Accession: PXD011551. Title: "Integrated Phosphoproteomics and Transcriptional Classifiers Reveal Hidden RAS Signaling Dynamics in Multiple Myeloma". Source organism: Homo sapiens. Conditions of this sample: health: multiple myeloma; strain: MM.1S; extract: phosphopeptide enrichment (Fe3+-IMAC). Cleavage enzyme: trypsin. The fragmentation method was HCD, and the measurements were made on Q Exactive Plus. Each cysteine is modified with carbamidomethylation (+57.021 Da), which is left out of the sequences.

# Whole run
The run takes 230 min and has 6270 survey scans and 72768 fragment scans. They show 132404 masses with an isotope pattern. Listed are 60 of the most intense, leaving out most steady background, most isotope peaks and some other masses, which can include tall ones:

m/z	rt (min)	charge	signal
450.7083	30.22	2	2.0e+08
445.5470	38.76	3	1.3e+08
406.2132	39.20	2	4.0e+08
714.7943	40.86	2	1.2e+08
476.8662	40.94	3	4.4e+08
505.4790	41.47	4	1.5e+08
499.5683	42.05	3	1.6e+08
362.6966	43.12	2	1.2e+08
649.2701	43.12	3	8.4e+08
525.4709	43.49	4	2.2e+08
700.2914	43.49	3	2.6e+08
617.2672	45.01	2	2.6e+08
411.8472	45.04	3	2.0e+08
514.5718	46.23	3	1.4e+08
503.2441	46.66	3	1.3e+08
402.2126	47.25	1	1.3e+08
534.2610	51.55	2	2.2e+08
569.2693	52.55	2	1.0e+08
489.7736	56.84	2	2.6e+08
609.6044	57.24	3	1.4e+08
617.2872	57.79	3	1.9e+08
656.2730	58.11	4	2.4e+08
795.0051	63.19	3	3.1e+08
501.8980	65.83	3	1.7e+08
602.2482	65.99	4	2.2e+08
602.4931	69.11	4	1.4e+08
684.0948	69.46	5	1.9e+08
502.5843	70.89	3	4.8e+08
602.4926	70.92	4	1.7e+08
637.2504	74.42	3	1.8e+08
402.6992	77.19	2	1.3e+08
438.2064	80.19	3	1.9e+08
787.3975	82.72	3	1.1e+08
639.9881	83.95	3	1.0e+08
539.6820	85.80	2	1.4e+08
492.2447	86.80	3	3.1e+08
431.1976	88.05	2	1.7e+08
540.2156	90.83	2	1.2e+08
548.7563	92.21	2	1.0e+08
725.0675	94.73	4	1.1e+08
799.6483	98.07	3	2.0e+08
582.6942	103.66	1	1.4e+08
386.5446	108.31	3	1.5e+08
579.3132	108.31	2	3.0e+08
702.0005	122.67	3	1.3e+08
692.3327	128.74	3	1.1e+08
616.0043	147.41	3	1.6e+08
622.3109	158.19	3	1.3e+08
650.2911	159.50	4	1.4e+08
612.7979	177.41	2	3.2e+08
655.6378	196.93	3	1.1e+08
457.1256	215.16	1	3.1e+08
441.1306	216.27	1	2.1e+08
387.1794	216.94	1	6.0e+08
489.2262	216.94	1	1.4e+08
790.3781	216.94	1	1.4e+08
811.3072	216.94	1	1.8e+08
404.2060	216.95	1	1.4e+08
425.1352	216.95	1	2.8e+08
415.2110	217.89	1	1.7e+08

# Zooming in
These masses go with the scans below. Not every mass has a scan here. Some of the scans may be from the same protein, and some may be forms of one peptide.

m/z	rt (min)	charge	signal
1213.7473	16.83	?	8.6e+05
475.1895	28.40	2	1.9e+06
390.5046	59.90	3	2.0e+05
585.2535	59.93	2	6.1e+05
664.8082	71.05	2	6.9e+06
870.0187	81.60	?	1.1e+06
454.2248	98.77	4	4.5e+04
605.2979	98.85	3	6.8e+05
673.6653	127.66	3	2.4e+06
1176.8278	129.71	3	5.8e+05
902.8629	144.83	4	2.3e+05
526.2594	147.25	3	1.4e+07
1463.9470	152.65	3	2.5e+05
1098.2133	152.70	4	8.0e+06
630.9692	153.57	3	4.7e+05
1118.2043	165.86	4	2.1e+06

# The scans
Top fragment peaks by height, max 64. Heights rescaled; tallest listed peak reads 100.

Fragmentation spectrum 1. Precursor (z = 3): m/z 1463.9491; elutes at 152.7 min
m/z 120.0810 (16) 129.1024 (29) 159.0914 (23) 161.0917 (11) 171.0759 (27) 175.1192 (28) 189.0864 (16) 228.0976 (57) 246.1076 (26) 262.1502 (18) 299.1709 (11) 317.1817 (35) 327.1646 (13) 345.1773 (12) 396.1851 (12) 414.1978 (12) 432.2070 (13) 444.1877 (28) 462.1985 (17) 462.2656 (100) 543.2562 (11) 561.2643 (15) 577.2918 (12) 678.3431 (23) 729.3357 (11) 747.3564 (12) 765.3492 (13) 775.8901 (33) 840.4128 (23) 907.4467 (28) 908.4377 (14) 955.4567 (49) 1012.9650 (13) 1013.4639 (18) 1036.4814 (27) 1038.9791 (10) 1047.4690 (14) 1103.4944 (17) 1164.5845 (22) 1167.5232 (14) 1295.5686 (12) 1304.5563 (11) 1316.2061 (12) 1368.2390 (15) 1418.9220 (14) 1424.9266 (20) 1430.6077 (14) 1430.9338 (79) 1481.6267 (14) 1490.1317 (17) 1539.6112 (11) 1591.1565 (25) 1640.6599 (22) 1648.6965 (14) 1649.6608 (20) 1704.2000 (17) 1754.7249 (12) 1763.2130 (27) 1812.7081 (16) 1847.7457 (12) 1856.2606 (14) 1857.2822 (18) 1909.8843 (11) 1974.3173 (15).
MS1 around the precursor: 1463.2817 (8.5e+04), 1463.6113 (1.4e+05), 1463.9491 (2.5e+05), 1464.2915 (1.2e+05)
Peak labels: y1 175.1192, y2 262.1502, y4 462.2656, y5 577.2918, y6 678.3431, y8 907.4467, y9 1036.4814, y10 1164.5845, y14++ 775.8901, y15++ 840.4128, y17 1909.8843, y17++ 955.4567, y18++ 1012.9650, b2 189.0864, b3 246.1076, b4 345.1773, b5 432.2070, b7 765.3492, y19-H3PO4++ 1047.4690, y29-H3PO4++ 1648.6965, b2-H2O 171.0759, b3-H2O 228.0976, b4-H2O 327.1646, b5-H2O 414.1978, b6-H2O 561.2643, b33-H3PO4++ 1857.2822, a2 161.0917, a4 317.1817, p-H3PO4+++ 1430.6077, imm. F 120.0810, imm. W 159.0914, y18++ 13C 1013.4639, p-H3PO4+++ 13C 1430.9338
Sequences that fit:
* STGVSFWTQDSDENEQEQQS(ph)DTEEGSNKKETQTDSISR via the M+2 peak (45%)
* STGVSFWTQDS(ph)DENEQEQQSDTEEGSNKKETQTDSISR via the M+2 peak (40%)
Too few site-determining ions to place the modification firmly.

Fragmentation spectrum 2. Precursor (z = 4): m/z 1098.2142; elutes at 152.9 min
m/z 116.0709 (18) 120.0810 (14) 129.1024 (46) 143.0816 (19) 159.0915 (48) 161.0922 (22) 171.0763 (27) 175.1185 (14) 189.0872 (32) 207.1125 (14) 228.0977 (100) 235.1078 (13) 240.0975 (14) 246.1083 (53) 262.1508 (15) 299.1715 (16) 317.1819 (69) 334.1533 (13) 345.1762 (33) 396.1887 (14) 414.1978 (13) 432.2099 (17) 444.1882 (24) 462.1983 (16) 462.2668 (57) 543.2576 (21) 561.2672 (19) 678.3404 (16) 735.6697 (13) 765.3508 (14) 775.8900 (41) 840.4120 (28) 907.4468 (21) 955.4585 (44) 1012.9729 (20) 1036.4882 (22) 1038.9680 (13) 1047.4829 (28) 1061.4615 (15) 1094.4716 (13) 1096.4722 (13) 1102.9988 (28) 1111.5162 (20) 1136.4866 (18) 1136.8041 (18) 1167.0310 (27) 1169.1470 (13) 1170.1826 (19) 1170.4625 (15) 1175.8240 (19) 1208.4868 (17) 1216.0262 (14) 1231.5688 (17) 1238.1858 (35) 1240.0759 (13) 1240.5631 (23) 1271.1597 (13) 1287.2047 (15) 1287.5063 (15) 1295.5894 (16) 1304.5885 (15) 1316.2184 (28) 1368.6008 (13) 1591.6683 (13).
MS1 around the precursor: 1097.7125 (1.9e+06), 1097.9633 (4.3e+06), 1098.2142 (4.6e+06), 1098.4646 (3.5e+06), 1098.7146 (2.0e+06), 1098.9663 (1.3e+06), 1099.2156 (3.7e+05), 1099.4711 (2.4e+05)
Peak labels: y1 175.1185, y2 262.1508, y4 462.2668, y6 678.3404, y8 907.4468, y9 1036.4882, y14++ 775.8900, y15++ 840.4120, y17++ 955.4585, y18++ 1012.9729, y19++ 1096.4722, y31+++ 1208.4868, b2 189.0872, b3 246.1083, b4 345.1762, b5 432.2099, b7 765.3508, y19-H3PO4++ 1047.4829, y20-H3PO4++ 1111.5162, y24-H3PO4++ 1368.6008, b2-H2O 171.0763, b3-H2O 228.0977, b5-H2O 414.1978, b6-H2O 561.2672, a2 161.0922, a4 317.1819, int SF-CO 207.1125, int SF 235.1078, int FW 334.1533, imm. F 120.0810, imm. W 159.0915
Sequences that fit:
* STGVSFWTQDSDENEQEQQS(ph)DTEEGSNKKETQTDSISR via the M+2 peak (70%)
* STGVSFWTQDSDEN(deam)EQEQQS(ph)DTEEGSNKKETQTDSISR via the M+1 peak (10%)
* STGVSFWTQDSDENEQ(deam)EQQS(ph)DTEEGSNKKETQTDSISR via the M+1 peak (5%)
* STGVSFWTQDSDENEQEQ(deam)QS(ph)DTEEGSNKKETQTDSISR via the M+1 peak (5%)
The 1 Da shift has two readings: isotope or deamidation.

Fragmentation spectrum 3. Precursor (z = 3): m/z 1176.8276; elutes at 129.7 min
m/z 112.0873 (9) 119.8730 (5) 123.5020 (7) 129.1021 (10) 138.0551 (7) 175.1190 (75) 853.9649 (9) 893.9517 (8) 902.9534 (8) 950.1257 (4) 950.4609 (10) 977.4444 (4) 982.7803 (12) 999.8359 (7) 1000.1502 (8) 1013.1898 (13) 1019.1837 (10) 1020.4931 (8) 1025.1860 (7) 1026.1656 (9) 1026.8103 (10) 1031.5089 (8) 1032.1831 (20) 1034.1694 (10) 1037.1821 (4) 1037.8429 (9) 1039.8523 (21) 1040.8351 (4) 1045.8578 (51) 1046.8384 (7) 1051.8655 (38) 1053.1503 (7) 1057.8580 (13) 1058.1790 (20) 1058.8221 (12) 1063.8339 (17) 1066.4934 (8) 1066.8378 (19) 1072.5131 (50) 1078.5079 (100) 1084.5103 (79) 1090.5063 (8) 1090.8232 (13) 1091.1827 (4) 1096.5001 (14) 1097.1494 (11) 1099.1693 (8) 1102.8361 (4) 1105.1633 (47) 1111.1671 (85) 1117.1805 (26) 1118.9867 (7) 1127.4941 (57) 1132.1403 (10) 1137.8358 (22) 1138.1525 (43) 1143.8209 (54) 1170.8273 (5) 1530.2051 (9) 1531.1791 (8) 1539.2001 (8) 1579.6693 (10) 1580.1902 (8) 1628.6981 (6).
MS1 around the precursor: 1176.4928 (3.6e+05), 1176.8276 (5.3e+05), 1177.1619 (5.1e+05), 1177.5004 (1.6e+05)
Peak labels: -
Sequences that fit: unknown

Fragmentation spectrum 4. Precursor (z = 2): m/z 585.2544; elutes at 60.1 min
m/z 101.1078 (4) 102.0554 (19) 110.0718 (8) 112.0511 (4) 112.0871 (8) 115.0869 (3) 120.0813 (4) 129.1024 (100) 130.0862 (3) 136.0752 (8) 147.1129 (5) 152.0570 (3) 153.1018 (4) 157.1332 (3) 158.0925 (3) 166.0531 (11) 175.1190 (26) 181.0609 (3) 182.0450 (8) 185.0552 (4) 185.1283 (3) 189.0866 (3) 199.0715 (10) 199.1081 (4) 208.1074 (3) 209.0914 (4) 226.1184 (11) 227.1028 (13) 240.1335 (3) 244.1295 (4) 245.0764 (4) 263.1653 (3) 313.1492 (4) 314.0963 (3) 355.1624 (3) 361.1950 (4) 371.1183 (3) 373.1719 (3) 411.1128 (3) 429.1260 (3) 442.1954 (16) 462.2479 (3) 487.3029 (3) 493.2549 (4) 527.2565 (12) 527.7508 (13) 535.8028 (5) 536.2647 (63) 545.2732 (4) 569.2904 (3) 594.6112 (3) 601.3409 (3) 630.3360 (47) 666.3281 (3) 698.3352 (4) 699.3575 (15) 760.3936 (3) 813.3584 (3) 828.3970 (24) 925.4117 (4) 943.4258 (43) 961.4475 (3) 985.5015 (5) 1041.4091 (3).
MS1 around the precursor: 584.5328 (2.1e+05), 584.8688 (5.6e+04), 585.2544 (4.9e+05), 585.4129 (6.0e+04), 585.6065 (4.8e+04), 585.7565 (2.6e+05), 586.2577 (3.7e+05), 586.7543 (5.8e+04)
Peak labels: y1 175.1190, y2 361.1950, y3 462.2479, y5 630.3360, y8 1041.4091, b2 244.1295, b3 373.1719, y1-NH3 158.0925, y6-H3PO4 699.3575, y7-H3PO4 828.3970, y8-H3PO4 943.4258, b2-H2O 226.1184, b2-NH3 227.1028, b3-H2O 355.1624, b4-H3PO4 442.1954, a1 101.1078, p-H3PO4++ 536.2647, int DE 245.0764, imm. E 102.0554, imm. R-NH3 112.0871
Sequences that fit:
* KDES(ph)PATWR (99%)

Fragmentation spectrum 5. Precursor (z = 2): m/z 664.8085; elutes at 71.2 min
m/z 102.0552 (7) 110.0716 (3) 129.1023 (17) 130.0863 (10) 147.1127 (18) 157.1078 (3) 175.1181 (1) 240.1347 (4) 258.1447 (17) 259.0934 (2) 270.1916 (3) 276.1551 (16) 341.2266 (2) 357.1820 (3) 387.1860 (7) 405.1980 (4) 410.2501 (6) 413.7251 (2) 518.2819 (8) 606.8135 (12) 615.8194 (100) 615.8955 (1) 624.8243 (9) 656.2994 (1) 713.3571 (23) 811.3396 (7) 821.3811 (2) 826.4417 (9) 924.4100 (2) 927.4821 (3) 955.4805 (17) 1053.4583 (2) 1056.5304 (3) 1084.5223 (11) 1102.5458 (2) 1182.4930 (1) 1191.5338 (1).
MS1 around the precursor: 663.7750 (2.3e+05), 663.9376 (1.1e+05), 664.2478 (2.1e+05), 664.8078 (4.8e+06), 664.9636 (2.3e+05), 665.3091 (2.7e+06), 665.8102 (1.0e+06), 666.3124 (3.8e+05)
Peak labels: y1 147.1127, y2 276.1551, y3 405.1980, y4 518.2819, y7 821.3811, b2 270.1916, b3 341.2266, b7 811.3396, b8 924.4100, b9 1053.4583, b10 1182.4930, y1-H2O 129.1023, y1-NH3 130.0863, y2-H2O 258.1447, y3-H2O 387.1860, b4-H3PO4 410.2501, b7-H3PO4 713.3571, b7-H3PO4++ 357.1820, b8-H3PO4 826.4417, b8-H3PO4++ 413.7251, b9-H3PO4 955.4805, b10-H3PO4 1084.5223, p-H3PO4++ 615.8194, p-NH3++ 656.2994, int EE 259.0934, imm. E 102.0552
Sequences that fit:
* RLAS(ph)TSDIEEK (95%)

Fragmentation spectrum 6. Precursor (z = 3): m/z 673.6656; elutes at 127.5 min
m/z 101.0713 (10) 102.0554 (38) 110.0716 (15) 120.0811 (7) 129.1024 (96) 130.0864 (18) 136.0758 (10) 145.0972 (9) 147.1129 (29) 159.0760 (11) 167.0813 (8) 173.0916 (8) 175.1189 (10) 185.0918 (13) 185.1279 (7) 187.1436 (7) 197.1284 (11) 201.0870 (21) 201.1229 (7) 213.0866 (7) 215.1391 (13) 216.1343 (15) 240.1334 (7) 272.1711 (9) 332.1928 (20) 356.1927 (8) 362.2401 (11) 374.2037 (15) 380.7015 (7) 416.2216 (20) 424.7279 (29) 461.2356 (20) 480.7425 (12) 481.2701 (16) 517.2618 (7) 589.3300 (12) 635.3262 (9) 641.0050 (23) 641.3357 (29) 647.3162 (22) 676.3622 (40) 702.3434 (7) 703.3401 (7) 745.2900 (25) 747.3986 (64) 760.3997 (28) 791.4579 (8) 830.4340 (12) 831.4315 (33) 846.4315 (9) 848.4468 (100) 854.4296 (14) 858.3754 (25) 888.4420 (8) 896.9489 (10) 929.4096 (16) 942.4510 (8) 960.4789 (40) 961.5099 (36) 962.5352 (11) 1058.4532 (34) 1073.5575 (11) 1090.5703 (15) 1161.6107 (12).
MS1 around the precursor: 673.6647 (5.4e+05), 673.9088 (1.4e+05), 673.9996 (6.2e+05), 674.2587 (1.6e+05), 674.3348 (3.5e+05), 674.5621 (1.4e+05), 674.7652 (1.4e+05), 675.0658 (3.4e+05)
Peak labels: y1 147.1129, y3 332.1928, y4 461.2356, y5 589.3300, y6 676.3622, y7 747.3986, y7++ 374.2037, y8 848.4468, y8++ 424.7279, y9++ 481.2701, y10 1090.5703, y11 1161.6107, b7 745.2900, b8 858.3754, b9 929.4096, b10 1058.4532, y1-H2O 129.1024, y1-NH3 130.0864, y8-H2O 830.4340, y17-H3PO4++ 846.4315, y18-H3PO4++ 896.9489, b4-H3PO4 356.1927, b7-H3PO4 647.3162, b8-H3PO4 760.3997, b8-H3PO4++ 380.7015, b9-H3PO4 831.4315, b9-H3PO4++ 416.2216, b10-H3PO4 960.4789, b10-H3PO4++ 480.7425, b11-H3PO4 1073.5575, p-H3PO4+++ 641.0050, int TA-CO 145.0972, int TG 159.0760, int TA 173.0916, int AL 185.1279, int IT-CO 187.1436, int IT-H2O 197.1284, int AE 201.0870, int IT 215.1391, int SK 216.1343, imm. Q 101.0713, imm. E 102.0554, imm. Y 136.0758, p-H3PO4+++ 13C 641.3357
Sequences that fit:
* KTGS(ph)YGALAEITASKEGQK (90%)
* KT(ph)GSYGALAEITASKEGQK (5%)
Too few site-determining ions to place the modification firmly.

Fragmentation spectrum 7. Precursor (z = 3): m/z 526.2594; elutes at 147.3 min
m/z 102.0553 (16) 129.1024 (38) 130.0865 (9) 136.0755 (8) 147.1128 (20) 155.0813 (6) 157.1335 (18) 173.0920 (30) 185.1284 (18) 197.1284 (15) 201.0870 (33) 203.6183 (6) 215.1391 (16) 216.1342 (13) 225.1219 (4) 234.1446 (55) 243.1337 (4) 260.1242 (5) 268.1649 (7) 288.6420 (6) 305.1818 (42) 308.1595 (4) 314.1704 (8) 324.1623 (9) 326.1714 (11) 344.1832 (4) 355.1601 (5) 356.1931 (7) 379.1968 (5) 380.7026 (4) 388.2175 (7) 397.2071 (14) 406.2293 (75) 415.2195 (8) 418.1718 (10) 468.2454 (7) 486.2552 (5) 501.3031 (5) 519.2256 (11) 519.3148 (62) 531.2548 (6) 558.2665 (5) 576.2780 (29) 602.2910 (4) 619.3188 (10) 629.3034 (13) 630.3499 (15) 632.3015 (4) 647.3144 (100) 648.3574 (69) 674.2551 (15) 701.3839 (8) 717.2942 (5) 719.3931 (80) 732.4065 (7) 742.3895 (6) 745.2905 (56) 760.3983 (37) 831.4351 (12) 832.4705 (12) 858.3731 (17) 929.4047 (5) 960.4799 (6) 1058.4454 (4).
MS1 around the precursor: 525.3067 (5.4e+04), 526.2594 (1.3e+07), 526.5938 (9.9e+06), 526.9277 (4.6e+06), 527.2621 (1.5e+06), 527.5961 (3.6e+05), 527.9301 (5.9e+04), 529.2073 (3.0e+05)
Against scan 6, this peptide measures about 442.22 Da lighter. Shared peaks include scan 6's b7, b8, b9, b10 and y1. Shifted by that mass, divided by the ion's charge: scan 6's y6 to 234.1446 (y2 here), y7 to 305.1818 (y3 here), y8 to 406.2293 (y4 here), y8++ to 203.6183 (y4++ here), y10 to 648.3574 (y6 here).
Peak labels: y1 147.1128, y2 234.1446, y3 305.1818, y4 406.2293, y4++ 203.6183, y5 519.3148, y6 648.3574, y7 719.3931, y8 832.4705, b6 674.2551, b7 745.2905, b8 858.3731, b9 929.4047, b10 1058.4454, y1-H2O 129.1024, y1-NH3 130.0865, y2-H2O 216.1342, y4-H2O 388.2175, y5-H2O 501.3031, y6-H2O 630.3499, y7-H2O 701.3839, b4-H3PO4 356.1931, b6-H3PO4 576.2780, b6-H3PO4++ 288.6420, b7-H3PO4 647.3144, b7-H3PO4++ 324.1623, b8-H3PO4 760.3983, b8-H3PO4++ 380.7026, b9-H3PO4 831.4351, b10-H3PO4 960.4799, a7 717.2942, int TA-H2O 155.0813, int AL-CO 157.1335, int TA 173.0920, int AL 185.1284, int IT-H2O 197.1284, int AE 201.0870, int IT 215.1391, int EI-H2O 225.1219, int EI 243.1337, int TAS 260.1242, int LAE 314.1704, int EIT-H2O 326.1714, int EIT 344.1832, int AEIT 415.2195, imm. E 102.0553, imm. Y 136.0755
Sequences that fit:
* KTGS(ph)YGALAEITASK (65%)
* KT(ph)GSYGALAEITASK (30%)
Too few site-determining ions to place the modification firmly.

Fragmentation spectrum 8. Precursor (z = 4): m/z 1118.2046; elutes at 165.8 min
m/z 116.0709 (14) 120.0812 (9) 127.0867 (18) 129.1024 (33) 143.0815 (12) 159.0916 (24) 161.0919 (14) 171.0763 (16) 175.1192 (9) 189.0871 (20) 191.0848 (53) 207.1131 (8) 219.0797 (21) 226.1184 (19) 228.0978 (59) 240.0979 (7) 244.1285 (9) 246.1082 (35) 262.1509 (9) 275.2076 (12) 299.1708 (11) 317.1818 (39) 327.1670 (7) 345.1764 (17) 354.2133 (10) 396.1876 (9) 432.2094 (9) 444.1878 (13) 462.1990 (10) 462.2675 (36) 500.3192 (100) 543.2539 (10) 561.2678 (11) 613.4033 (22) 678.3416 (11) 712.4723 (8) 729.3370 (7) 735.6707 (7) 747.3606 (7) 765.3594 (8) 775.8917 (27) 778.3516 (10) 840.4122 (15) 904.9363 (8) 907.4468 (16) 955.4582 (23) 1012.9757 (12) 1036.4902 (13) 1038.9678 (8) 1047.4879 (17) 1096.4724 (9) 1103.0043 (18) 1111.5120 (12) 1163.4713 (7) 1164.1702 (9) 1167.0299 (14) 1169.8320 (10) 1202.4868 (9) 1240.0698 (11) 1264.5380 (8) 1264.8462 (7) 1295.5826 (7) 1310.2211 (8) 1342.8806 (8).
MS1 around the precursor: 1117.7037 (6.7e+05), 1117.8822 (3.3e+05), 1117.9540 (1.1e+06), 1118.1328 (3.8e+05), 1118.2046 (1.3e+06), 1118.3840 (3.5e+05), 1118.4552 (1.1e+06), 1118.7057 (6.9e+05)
Peak labels: y1 175.1192, y2 262.1509, y4 462.2675, y6 678.3416, y8 907.4468, y9 1036.4902, y14++ 775.8917, y15++ 840.4122, y16++ 904.9363, y17++ 955.4582, y18++ 1012.9757, y19++ 1096.4724, b2 189.0871, b3 246.1082, b4 345.1764, b5 432.2094, b7 765.3594, y19-H3PO4++ 1047.4879, y20-H3PO4++ 1111.5120, y22-H3PO4++ 1240.0698, b2-H2O 171.0763, b3-H2O 228.0978, b4-H2O 327.1670, b6-H2O 561.2678, a2 161.0919, a4 317.1818, int GVS-H2O 226.1184, int GVS 244.1285, imm. F 120.0812, imm. W 159.0916
Sequences that fit:
* STGVSFWTQDS(ph)DENEQEQQS(ph)DTEEGSNKKETQTDSISR via the M+2 peak (65%)
* STGVSFWT(ph)QDSDENEQEQQS(ph)DTEEGSNKKETQTDSISR via the M+2 peak (30%)
Too few site-determining ions to place the modification firmly.

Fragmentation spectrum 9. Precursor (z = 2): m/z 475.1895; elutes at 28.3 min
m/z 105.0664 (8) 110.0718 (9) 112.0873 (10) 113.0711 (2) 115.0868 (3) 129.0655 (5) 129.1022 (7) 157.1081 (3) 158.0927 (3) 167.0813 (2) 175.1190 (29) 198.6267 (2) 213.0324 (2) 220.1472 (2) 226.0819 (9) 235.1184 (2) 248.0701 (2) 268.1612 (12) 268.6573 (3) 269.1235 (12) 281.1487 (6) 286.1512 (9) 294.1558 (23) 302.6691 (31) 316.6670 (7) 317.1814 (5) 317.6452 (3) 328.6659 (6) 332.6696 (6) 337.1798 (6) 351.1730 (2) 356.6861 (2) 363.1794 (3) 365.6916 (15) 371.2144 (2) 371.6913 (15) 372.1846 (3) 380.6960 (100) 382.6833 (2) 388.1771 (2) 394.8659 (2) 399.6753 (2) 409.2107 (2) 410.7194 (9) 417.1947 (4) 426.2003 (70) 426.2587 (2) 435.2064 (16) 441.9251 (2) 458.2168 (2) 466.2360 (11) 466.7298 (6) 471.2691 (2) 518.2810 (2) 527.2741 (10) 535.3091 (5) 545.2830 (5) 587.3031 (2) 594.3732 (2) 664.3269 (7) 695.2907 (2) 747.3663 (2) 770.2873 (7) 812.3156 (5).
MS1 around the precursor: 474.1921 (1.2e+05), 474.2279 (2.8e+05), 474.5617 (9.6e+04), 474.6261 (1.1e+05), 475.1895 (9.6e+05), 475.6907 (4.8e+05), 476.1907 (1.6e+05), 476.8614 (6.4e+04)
Peak labels: y1 175.1190, y4 535.3091, y4++ 268.1612, b2 248.0701, y1-H2O 157.1081, y1-NH3 158.0927, y3-NH3 371.2144, y4-NH3 518.2810, y5-H3PO4++ 302.6691, y6-H3PO4++ 382.6833, p-H3PO4++ 426.2003, imm. R-NH3 112.0873
Sequences that fit:
* SCS(ph)FGRR (65%)

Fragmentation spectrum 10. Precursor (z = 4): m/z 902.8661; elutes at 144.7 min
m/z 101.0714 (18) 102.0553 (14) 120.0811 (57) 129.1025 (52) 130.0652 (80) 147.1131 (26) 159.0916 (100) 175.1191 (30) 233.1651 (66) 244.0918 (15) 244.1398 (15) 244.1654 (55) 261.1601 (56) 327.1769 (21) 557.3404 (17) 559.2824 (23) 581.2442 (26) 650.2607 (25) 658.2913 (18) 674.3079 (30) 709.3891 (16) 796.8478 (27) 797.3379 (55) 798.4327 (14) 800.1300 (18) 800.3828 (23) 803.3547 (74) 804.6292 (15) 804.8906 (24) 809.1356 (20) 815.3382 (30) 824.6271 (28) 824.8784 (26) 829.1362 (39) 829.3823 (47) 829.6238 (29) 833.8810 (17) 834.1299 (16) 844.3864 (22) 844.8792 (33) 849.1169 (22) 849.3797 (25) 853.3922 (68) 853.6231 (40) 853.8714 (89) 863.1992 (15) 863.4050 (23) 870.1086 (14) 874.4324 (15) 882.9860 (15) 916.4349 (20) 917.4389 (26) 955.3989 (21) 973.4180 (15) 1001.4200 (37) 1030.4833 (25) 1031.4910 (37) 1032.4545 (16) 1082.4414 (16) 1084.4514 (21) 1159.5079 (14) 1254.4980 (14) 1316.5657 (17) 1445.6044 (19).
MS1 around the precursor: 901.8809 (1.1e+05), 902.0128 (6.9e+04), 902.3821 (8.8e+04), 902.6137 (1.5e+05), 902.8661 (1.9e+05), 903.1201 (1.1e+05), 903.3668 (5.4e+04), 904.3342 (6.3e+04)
Peak labels: y1 147.1131, b2 244.1398, b5 581.2442, b7 815.3382, b8 1001.4200, y1-H2O 129.1025, y8-H3PO4 874.4324, y19-H3PO4++ 1082.4414, y22-H3PO4++ 1254.4980, b3-H3PO4 327.1769, b6-H2O 650.2607, b7-H2O 797.3379, b9-H2O 1084.4514, imm. Q 101.0714, imm. E 102.0553, imm. F 120.0811, imm. W 159.0916
Sequences that fit:
* RST(ph)GVSFWTQDSDENEQEQQSDTEEGS(ph)NKK via the M+2 peak (25%)
* RST(ph)GVSFWTQDSDENEQEQQSDT(ph)EEGSNKK via the M+2 peak (20%)
* RS(ph)TGVSFWTQDSDENEQEQQSDTEEGS(ph)NKK via the M+2 peak (10%)
* RST(ph)GVSFWTQDSDENEQEQQS(ph)DTEEGSNKK via the M+2 peak (10%)
Too few site-determining ions to place the modification firmly.

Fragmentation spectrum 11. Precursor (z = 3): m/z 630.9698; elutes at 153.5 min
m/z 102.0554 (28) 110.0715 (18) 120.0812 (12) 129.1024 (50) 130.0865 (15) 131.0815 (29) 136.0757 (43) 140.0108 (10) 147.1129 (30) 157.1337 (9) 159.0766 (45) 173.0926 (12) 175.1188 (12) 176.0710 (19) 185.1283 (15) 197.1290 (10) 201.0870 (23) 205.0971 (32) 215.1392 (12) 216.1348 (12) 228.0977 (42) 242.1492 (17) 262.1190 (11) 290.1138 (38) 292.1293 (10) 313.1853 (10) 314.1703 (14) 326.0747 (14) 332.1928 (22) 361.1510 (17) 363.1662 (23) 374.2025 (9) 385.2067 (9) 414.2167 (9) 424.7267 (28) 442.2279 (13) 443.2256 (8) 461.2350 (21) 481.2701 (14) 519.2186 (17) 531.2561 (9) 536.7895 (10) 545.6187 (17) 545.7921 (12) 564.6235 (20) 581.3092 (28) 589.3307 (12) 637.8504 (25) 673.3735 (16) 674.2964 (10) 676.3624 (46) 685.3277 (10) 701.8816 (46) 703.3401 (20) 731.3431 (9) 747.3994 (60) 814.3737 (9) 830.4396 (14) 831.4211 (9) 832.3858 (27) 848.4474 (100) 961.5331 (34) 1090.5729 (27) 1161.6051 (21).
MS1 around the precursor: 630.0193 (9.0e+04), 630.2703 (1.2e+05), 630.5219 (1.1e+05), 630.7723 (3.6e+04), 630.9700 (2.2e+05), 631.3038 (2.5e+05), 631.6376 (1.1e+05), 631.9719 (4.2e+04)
Compared with scan 6, the neutral mass is about 128.09 Da lighter. Recurring here: scan 6's y6, y7, y7++, y8, y8++, y9++, y10 and y11.
Peak labels: y1 147.1129, y3 332.1928, y4 461.2350, y5 589.3307, y6 676.3624, y7 747.3994, y7++ 374.2025, y8 848.4474, y8++ 424.7267, y9 961.5331, y9++ 481.2701, y10 1090.5729, y10++ 545.7921, y11 1161.6051, y11++ 581.3092, y12++ 637.8504, y13++ 673.3735, y14++ 701.8816, b2 159.0766, b3 326.0747, y1-H2O 129.1024, y1-NH3 130.0865, y4-H2O 443.2256, y8-H2O 830.4396, y8-NH3 831.4211, y10-H2O++ 536.7895, b3-H3PO4 228.0977, b6-H3PO4 519.2186, b8-H3PO4 703.3401, b9-H3PO4 832.3858, a2 131.0815, int AL-CO 157.1337, int TA 173.0926, int AL 185.1283, int IT-H2O 197.1290, int AE 201.0870, int IT 215.1392, int SK 216.1348, int GAL 242.1492, int YGA 292.1293, int GALA 313.1853, int LAE 314.1703, int ALAE 385.2067, imm. E 102.0554, imm. Y 136.0757
Sequences that fit:
* TGS(ph)YGALAEITASKEGQK (90%)
* T(ph)GSYGALAEITASKEGQK (5%)
Too few site-determining ions to place the modification firmly.

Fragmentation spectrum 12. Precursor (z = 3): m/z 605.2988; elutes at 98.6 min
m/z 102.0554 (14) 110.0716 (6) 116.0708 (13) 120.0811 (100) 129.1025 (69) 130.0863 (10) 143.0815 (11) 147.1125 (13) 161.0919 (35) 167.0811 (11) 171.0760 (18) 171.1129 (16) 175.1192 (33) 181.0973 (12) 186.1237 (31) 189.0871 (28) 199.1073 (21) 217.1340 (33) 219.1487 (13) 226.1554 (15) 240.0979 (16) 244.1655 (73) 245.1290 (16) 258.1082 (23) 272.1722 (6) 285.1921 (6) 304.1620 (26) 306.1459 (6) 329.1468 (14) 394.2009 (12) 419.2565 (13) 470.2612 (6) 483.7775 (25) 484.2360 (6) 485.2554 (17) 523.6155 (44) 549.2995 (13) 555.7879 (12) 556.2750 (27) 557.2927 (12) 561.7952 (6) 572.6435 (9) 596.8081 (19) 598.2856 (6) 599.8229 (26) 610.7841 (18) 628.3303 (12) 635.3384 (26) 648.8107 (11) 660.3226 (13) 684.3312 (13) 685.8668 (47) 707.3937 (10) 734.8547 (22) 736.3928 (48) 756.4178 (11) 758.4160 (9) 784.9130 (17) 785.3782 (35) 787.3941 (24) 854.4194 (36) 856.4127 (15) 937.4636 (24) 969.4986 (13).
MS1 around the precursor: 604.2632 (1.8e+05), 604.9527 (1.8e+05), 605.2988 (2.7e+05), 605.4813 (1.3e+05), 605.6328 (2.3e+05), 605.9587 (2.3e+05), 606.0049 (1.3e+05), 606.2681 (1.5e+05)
Peak labels: y1 175.1192, y2 304.1620, y6 787.3941, y6++ 394.2009, y9++ 598.2856, y10++ 648.8107, y11++ 684.3312, y12++ 734.8547, y13++ 785.3782, y14+++ 556.2750, b2 245.1290, y7-H3PO4 856.4127, y8-H3PO4 969.4986, y8-H3PO4++ 485.2554, y9-H3PO4++ 549.2995, y10-H3PO4++ 599.8229, y11-H3PO4++ 635.3384, y12-H3PO4++ 685.8668, y13-H3PO4++ 736.3928, y14-H3PO4++ 784.9130, a2 217.1340, int PT-CO 171.1129, int PT-H2O 181.0973, int PT 199.1073, int PK 226.1554, int PKEE 484.2360, imm. E 102.0554, imm. F 120.0811
Sequences that fit:
* FPTTATKIS(ph)PKEEER (99%)

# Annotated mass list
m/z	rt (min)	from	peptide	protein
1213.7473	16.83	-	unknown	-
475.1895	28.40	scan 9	SCS(ph)FGRR (uncertain)	PPP1R12A, if the peptide is right
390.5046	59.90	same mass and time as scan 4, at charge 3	KDES(ph)PATWR	PPP1R12A
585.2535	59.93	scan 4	KDES(ph)PATWR	PPP1R12A
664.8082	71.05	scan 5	RLAS(ph)TSDIEEK	PPP1R12A
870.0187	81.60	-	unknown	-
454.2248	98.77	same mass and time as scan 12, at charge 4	FPTTATKIS(ph)PKEEER	PPP1R12A
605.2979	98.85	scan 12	FPTTATKIS(ph)PKEEER	PPP1R12A
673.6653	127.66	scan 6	KTGS(ph)YGALAEITASKEGQK (site uncertain)	PPP1R12A
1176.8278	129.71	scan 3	unknown	-
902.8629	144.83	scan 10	RST(ph)GVSFWTQDSDENEQEQQSDTEEGS(ph)NKK via the M+2 peak (only a guess)	PPP1R12A, if the peptide is right
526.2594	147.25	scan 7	KTGS(ph)YGALAEITASK (site uncertain)	PPP1R12A
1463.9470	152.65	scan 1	STGVSFWTQDSDENEQEQQS(ph)DTEEGSNKKETQTDSISR via the M+2 peak (site uncertain)	PPP1R12A
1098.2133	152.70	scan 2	STGVSFWTQDSDENEQEQQS(ph)DTEEGSNKKETQTDSISR via the M+2 peak (uncertain)	PPP1R12A
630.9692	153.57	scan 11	TGS(ph)YGALAEITASKEGQK (site uncertain)	PPP1R12A
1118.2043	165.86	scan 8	STGVSFWTQDS(ph)DENEQEQQS(ph)DTEEGSNKKETQTDSISR via the M+2 peak (site uncertain)	PPP1R12A

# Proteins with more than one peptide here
- Scans 1, 2, 4, 5, 6, 7, 8, 11 and 12: 7 peptides of Protein phosphatase 1 regulatory subunit 12A (PPP1R12A, O14974). These scans cover residues 414-437, 442-460, 504-514 and 852-889 of its 1030 residues. Scans 9 and 10 may belong here too.